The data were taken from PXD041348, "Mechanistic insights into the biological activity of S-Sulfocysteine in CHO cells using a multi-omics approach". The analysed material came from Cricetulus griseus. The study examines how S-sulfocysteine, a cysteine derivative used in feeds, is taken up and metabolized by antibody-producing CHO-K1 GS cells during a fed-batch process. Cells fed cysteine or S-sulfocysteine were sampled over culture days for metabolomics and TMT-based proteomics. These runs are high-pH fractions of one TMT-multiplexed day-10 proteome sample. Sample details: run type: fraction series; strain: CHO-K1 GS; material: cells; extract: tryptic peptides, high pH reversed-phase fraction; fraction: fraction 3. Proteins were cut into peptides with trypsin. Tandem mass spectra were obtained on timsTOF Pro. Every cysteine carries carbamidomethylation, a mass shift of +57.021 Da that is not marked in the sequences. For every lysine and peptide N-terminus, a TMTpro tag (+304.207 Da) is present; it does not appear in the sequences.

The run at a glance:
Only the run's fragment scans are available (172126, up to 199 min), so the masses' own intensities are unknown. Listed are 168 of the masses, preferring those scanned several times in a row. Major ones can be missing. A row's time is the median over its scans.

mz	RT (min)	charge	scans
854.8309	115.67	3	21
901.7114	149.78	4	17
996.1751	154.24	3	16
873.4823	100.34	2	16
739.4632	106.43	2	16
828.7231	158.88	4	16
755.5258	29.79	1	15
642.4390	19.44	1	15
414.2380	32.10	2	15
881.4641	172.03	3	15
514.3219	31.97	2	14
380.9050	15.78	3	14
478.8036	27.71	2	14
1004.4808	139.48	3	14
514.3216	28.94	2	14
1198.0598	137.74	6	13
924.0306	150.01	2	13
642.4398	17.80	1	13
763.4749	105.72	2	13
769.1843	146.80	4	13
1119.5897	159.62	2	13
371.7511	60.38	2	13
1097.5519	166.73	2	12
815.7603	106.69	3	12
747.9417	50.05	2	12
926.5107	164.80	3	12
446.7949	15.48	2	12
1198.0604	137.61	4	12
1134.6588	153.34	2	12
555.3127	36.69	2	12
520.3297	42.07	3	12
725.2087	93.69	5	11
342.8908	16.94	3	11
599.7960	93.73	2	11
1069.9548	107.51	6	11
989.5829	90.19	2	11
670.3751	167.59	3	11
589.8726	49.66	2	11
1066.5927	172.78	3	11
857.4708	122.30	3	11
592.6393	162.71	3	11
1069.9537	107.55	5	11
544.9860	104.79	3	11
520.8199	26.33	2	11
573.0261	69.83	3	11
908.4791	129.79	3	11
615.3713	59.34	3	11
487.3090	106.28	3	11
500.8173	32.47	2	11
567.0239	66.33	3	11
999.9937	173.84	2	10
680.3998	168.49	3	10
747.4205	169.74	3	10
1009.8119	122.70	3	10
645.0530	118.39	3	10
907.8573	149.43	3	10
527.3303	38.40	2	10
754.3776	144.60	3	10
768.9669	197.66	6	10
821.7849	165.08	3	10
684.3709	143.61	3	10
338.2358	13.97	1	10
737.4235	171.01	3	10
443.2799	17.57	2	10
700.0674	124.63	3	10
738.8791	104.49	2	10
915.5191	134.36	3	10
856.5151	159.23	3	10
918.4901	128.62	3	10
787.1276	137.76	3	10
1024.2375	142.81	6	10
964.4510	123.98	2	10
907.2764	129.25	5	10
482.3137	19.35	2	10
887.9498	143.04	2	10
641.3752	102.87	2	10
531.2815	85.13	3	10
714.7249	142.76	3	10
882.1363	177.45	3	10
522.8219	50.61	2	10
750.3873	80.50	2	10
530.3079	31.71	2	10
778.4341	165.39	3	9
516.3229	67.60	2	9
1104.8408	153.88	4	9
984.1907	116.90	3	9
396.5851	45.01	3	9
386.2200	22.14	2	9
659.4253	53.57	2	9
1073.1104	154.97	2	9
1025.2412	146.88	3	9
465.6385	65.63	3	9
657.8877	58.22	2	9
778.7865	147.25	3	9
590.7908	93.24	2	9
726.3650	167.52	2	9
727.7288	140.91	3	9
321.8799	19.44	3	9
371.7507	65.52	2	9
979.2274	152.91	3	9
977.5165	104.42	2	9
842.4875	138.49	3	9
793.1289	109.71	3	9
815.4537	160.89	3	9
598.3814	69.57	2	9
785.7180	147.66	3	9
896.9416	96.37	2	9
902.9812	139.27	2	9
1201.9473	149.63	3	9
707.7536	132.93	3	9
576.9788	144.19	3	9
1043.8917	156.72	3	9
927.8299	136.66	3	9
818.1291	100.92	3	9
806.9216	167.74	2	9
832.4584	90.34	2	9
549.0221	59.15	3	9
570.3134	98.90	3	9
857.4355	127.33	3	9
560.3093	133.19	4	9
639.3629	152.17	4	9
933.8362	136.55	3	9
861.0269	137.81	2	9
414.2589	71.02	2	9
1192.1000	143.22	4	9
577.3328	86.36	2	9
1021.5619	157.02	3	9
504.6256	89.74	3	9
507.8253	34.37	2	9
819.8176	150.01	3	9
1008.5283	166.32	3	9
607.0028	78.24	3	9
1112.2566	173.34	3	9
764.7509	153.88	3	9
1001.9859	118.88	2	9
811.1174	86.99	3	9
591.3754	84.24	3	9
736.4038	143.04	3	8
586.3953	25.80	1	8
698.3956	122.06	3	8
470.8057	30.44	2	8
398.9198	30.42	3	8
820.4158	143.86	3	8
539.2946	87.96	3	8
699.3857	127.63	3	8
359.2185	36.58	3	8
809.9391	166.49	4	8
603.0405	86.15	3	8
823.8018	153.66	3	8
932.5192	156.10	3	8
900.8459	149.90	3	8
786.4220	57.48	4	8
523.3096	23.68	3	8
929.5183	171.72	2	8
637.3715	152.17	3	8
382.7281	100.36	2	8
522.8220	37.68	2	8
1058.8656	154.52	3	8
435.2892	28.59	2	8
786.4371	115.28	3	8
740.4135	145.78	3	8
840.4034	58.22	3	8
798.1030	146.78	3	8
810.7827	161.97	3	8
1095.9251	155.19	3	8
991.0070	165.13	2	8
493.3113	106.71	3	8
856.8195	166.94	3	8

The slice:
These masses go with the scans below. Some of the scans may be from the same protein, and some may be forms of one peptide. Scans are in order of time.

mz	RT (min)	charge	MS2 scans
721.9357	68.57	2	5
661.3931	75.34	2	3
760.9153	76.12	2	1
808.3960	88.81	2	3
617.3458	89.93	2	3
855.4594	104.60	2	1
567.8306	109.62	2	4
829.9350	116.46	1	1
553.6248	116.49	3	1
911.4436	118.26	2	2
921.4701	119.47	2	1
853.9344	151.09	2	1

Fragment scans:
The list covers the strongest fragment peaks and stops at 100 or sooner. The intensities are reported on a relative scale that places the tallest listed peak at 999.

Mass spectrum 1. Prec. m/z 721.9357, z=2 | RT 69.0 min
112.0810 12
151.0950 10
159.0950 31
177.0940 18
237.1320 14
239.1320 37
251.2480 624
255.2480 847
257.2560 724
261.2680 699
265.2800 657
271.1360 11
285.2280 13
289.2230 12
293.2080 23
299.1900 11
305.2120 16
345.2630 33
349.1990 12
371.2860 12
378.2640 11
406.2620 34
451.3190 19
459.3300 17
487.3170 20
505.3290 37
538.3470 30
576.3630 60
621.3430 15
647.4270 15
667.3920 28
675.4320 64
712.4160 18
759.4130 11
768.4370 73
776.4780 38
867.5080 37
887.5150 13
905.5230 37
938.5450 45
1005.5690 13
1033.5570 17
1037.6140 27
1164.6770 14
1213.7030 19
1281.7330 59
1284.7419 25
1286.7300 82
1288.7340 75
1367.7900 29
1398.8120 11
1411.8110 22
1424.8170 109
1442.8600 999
Best hit: TVAVTESK, good, 90%
Protein: Beta-glucuronidase (Gusb, A0A9J7G0H5)
Marked peaks:
- 305.21: cleaved tag
- 378.26: a1
- 406.26: b1
- 451.32: y1
- 487.32: b2-H2O
- 505.33: b2
- 538.35: y2
- 576.36: b3
- 667.39: y3
- 675.43: b4
- 768.44: y4
- 776.48: b5
- 867.51: y5
- 887.52: b6-H2O
- 905.52: b6
- 938.55: y6
- 1037.61: y7
- 1442.86: precursor

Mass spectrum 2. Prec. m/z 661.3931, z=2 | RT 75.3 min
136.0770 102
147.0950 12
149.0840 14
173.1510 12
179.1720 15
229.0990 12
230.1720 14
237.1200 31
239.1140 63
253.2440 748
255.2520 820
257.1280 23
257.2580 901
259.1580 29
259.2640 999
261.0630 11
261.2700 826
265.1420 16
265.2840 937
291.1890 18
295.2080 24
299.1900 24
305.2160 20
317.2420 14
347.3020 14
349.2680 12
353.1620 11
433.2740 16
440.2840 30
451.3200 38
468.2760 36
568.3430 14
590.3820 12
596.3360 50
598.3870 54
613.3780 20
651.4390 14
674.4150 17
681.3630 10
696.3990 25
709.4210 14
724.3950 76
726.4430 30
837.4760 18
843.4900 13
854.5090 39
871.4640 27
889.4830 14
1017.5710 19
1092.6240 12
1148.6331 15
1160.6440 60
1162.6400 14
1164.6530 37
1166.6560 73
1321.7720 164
Best hit: YAGAGFK, tentative, 45%
Protein: V-type proton ATPase subunit a (Atp6v0a1, A0A9J7KB45), if the peptide is right
Marked peaks:
- 136.08: immonium Y
- 305.22: cleaved tag
- 440.28: a1
- 451.32: y1
- 468.28: b1
- 568.34: a3
- 596.34: b3
- 598.39: y2
- 696.40: a5
- 709.42: y4-NH3
- 724.40: b5
- 726.44: y4
- 837.48: y6-NH3
- 854.51: y6
- 871.46: b6
- 1321.77: precursor

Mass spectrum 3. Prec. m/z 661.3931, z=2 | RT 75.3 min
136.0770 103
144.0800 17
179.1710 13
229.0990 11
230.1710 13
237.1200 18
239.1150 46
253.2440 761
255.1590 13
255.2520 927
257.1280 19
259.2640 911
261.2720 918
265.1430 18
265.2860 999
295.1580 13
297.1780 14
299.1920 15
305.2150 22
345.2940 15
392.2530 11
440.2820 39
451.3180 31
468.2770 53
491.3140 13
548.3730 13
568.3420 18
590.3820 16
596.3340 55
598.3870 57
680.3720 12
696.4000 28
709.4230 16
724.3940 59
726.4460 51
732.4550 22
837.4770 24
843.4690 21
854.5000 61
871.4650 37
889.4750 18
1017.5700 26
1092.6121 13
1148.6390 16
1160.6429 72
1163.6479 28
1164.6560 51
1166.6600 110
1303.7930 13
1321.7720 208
Best hit: YAGAGFK, tentative, 50%
Protein: V-type proton ATPase subunit a (Atp6v0a1, A0A9J7KB45), if the peptide is right
Marked peaks:
- 136.08: immonium Y
- 305.22: cleaved tag
- 440.28: a1
- 451.32: y1
- 468.28: b1
- 568.34: a3
- 596.33: b3
- 598.39: y2
- 696.40: a5
- 709.42: y4-NH3
- 724.39: b5
- 726.45: y4
- 837.48: y6-NH3
- 843.47: a6
- 854.50: y6
- 871.47: b6
- 1321.77: precursor

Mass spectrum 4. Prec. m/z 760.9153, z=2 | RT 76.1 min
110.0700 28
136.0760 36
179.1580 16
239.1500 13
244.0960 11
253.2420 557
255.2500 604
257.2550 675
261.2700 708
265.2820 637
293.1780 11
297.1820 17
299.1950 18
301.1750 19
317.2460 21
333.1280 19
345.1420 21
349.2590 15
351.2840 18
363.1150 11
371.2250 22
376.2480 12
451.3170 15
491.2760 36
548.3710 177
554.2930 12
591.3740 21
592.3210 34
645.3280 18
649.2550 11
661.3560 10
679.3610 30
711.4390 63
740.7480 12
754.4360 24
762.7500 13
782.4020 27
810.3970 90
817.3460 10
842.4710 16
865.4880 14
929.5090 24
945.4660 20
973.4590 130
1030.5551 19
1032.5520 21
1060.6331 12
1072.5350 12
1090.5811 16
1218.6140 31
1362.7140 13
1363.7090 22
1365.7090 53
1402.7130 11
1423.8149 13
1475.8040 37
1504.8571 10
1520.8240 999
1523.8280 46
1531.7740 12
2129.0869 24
Best hit: ADTSMYPK, good, 90%
Protein: Beta-glucuronidase (Gusb, A0A9J7G0H5)
Marked peaks:
- 136.08: immonium Y
- 376.25: b1
- 451.32: y1
- 491.28: b2
- 548.37: y2
- 592.32: b3
- 661.36: b4-H2O
- 679.36: b4
- 711.44: y3
- 782.40: a5
- 810.40: b5
- 842.47: y4
- 929.51: y5
- 945.47: a6
- 973.46: b6
- 1030.56: y6
- 1520.82: precursor

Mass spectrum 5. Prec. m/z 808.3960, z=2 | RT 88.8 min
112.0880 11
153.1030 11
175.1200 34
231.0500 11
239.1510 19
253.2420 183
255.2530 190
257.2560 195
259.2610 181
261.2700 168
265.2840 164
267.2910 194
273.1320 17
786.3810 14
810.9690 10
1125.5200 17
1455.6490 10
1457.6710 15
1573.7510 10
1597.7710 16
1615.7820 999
Best hit: ADFMTNQTPMR, tentative, 60%
Protein: Beta-glucuronidase (Gusb, A0A9J7G0H5), if the peptide is right
Marked peaks:
- 112.09: immonium R-NH3
- 175.12: y1
- 1125.52: y9
- 1615.78: precursor

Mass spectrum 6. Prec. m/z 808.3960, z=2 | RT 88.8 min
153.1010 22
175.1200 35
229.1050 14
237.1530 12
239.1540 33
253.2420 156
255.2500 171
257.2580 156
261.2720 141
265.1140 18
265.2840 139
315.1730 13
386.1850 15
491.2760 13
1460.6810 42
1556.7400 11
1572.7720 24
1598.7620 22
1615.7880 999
Best hit: ADFMTNQTPMR, tentative, 60%
Protein: Beta-glucuronidase (Gusb, A0A9J7G0H5), if the peptide is right
Marked peaks:
- 175.12: y1
- 386.19: y3-NH3
- 491.28: b2
- 1615.79: precursor

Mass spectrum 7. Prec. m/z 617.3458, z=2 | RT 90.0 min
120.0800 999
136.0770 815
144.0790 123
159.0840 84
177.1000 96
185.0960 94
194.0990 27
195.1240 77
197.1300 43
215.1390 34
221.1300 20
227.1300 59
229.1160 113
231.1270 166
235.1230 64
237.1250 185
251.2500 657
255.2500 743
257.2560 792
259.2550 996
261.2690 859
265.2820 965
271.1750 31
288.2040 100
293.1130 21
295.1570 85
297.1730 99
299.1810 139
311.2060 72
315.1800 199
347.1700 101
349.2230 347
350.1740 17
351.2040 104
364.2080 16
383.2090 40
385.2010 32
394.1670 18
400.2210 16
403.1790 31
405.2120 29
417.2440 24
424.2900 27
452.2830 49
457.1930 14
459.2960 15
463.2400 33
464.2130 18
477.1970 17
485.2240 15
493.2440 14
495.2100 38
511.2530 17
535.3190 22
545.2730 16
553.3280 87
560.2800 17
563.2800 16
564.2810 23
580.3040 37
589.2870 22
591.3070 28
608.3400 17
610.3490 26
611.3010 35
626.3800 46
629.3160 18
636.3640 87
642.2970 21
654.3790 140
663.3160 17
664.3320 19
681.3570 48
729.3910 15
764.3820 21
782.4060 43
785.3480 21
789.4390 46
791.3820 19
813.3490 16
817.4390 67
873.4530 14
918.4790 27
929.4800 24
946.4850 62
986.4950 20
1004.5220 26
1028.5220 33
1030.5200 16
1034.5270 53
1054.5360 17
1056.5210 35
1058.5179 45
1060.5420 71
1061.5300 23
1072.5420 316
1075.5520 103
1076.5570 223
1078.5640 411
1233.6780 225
Best hit: FTTYEIR, firm, 99%
Protein: Sorting nexin-3 (Snx3, A0A9J7FI12)
Marked peaks:
- 120.08: immonium F
- 136.08: immonium Y
- 271.18: y2-NH3
- 288.20: y2
- 400.22: y3-NH3
- 417.24: y3
- 424.29: a1
- 452.28: b1
- 495.21: int(TTYE)
- 535.32: b2-H2O
- 553.33: b2
- 563.28: y4-NH3
- 580.30: y4
- 608.34: precursor-H2O++
- 626.38: a3
- 636.36: b3-H2O
- 654.38: b3
- 664.33: y5-NH3
- 681.36: y5
- 764.38: y6-H2O
- 782.41: y6
- 817.44: b4
- 946.49: b5
- 1233.68: precursor

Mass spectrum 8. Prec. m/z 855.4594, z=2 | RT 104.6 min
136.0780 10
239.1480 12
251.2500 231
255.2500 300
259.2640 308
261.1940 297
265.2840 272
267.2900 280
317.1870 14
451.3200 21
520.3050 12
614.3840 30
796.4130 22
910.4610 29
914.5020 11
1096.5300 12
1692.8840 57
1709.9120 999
Best hit: SQFENWYK, good, 90%
Protein: Beta-glucuronidase (Gusb, A0A9J7G0H5)
Marked peaks:
- 136.08: immonium Y
- 451.32: y1
- 520.31: b2
- 614.38: y2
- 796.41: b4
- 910.46: b5
- 914.50: y4
- 1096.53: b6
- 1709.91: precursor

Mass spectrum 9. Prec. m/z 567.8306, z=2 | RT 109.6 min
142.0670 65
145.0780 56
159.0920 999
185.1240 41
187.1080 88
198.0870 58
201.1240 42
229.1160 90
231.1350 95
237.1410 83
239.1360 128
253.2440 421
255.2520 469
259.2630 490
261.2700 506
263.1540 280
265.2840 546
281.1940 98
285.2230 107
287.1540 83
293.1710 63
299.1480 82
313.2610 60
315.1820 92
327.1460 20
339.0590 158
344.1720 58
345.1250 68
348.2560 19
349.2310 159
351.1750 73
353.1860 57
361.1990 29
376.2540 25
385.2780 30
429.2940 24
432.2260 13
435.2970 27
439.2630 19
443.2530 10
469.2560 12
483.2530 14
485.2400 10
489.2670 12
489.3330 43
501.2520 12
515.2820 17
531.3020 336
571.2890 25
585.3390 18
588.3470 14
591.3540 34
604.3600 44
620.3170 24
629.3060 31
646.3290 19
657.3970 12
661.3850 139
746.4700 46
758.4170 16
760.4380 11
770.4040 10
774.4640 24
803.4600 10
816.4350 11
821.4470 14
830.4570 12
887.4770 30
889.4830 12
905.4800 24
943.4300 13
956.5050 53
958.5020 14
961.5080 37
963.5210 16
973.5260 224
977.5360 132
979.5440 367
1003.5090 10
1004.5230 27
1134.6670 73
Best hit: ALDGLWR, tentative, 55%
Protein: Beta-glucuronidase (Gusb, A0A9J7G0H5), if the peptide is right
Marked peaks:
- 159.09: immonium W
- 344.17: y2-NH3
- 348.26: a1
- 361.20: y2
- 376.25: b1
- 489.33: b2
- 531.30: y4
- 604.36: b3
- 629.31: y5-NH3
- 646.33: y5
- 661.39: b4
- 746.47: a5
- 774.46: b5

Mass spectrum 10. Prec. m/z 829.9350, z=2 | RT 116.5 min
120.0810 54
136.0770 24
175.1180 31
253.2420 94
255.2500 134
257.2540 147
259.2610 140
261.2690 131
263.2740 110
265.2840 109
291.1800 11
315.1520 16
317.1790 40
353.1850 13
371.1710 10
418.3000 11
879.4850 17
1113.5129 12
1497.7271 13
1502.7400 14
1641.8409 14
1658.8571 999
Best hit: LQGFEQQWYR, good, 90%
Protein: Beta-glucuronidase (Gusb, A0A9J7G0H5)
Marked peaks:
- 120.08: immonium F
- 136.08: immonium Y
- 175.12: y1
- 418.30: b1
- 879.49: b5
- 1113.51: y8
- 1658.86: precursor

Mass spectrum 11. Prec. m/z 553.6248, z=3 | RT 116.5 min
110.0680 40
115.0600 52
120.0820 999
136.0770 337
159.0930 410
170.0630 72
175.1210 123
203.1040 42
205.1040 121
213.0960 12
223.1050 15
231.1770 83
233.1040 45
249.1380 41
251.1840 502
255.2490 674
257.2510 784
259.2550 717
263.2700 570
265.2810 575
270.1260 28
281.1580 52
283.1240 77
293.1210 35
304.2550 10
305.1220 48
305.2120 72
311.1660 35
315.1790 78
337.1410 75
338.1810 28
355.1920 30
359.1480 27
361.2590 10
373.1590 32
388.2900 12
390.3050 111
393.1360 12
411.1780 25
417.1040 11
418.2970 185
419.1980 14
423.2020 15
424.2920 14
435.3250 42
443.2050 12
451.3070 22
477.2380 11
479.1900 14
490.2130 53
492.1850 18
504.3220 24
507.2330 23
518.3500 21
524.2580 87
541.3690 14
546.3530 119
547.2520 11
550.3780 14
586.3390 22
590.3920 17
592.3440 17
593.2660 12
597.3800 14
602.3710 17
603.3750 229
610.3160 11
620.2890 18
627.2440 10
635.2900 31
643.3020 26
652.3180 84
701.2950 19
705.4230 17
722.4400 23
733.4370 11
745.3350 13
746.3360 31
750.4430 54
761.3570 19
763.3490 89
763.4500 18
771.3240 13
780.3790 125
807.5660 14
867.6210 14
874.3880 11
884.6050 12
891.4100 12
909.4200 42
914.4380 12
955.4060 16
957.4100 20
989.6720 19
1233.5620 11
Best hit: LQGFEQQWYR, firm, 99%
Protein: Beta-glucuronidase (Gusb, A0A9J7G0H5)
Marked peaks:
- 120.08: immonium F
- 136.08: immonium Y
- 159.09: immonium W
- 175.12: y1
- 305.21: cleaved tag
- 338.18: y2
- 390.31: a1
- 418.30: b1
- 443.21: int(QQW)
- 507.23: y3-NH3
- 524.26: y3
- 546.35: b2
- 603.38: b3
- 635.29: y4-NH3
- 652.32: y4
- 750.44: b4
- 763.35: y5-NH3
- 780.38: y5
- 891.41: y6-H2O
- 909.42: y6

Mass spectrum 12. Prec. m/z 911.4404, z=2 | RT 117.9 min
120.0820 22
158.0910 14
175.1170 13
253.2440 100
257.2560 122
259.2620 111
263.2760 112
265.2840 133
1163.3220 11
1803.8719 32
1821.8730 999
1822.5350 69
Best hit: NENEMFSTVFSGR, tentative, 60%
Protein: V-type proton ATPase subunit a (Atp6v0a1, A0A9J7KB45), if the peptide is right
Marked peaks:
- 120.08: immonium F
- 158.09: y1-NH3
- 175.12: y1
- 1821.87: precursor

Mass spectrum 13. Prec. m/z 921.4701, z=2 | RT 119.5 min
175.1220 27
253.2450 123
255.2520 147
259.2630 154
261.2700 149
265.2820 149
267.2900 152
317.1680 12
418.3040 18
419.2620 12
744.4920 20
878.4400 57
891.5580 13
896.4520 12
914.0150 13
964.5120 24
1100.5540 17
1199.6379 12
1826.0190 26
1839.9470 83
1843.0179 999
Best hit: LWSASDPLYTNDR, fair, 80%
Protein: Phospholipid-transporting ATPase (Atp11b, A0A8C2MRW3), if the peptide is right
Marked peaks:
- 175.12: y1
- 418.30: b1
- 878.44: y7
- 964.51: b6

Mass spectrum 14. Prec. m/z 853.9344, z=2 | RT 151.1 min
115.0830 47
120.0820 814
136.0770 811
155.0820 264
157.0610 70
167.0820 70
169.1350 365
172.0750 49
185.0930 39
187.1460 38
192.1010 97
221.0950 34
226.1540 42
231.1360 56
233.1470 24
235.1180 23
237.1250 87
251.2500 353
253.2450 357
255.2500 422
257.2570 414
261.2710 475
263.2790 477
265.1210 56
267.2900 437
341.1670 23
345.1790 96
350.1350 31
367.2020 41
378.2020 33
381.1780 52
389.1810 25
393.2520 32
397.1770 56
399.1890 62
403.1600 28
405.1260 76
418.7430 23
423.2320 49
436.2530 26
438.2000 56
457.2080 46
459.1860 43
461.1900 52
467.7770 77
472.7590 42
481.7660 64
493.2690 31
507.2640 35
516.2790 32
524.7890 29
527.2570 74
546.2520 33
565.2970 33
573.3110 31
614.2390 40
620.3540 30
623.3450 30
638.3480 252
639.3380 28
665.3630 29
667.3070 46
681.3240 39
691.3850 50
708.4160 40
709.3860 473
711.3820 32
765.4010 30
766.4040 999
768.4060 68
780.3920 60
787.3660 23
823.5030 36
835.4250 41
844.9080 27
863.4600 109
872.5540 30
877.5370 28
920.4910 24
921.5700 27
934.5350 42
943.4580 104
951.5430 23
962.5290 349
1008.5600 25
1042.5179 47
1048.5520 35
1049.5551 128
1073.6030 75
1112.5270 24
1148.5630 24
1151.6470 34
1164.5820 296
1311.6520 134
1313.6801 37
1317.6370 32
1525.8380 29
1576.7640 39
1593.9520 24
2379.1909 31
Best hit: MTTAGPVSDFYTL, firm, 99%
Protein: Beta-glucuronidase (Gusb, A0A9J7G0H5)
Marked peaks:
- 120.08: immonium F
- 136.08: immonium Y
- 233.15: y2
- 350.14: int(SDF)
- 378.20: y3-H2O
- 399.19: int(PVSD)
- 436.25: b1
- 546.25: int(PVSDF)
- 638.35: b3
- 709.39: b4
- 766.40: b5
- 863.46: b6
- 934.54: a7
- 962.53: b7
- 1049.56: b8
- 1164.58: b9
- 1311.65: b10

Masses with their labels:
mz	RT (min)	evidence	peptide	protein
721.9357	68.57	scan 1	TVAVTESK	Gusb
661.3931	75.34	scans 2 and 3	YAGAGFK (only a guess)	Atp6v0a1, if the peptide is right
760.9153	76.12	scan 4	ADTSMYPK	Gusb
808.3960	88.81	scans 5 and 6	ADFMTNQTPMR (uncertain)	Gusb, if the peptide is right
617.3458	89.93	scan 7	FTTYEIR	Snx3
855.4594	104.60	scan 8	SQFENWYK	Gusb
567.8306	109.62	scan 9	ALDGLWR (uncertain)	Gusb, if the peptide is right
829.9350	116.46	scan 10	LQGFEQQWYR	Gusb
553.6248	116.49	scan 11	LQGFEQQWYR	Gusb
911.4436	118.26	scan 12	NENEMFSTVFSGR (uncertain)	Atp6v0a1, if the peptide is right
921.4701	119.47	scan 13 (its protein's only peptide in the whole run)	LWSASDPLYTNDR (uncertain)	Atp11b, if the peptide is right (rests on one peptide)
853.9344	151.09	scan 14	MTTAGPVSDFYTL	Gusb

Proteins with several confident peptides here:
- Scans 1, 4, 8, 10, 11 and 14: 5 peptides of Beta-glucuronidase (Gusb, A0A9J7G0H5). These scans cover residues 63-72, 205-212, 322-334, 340-347 and 547-554 of its 676 residues. Scans 5, 6 and 9 may belong here too.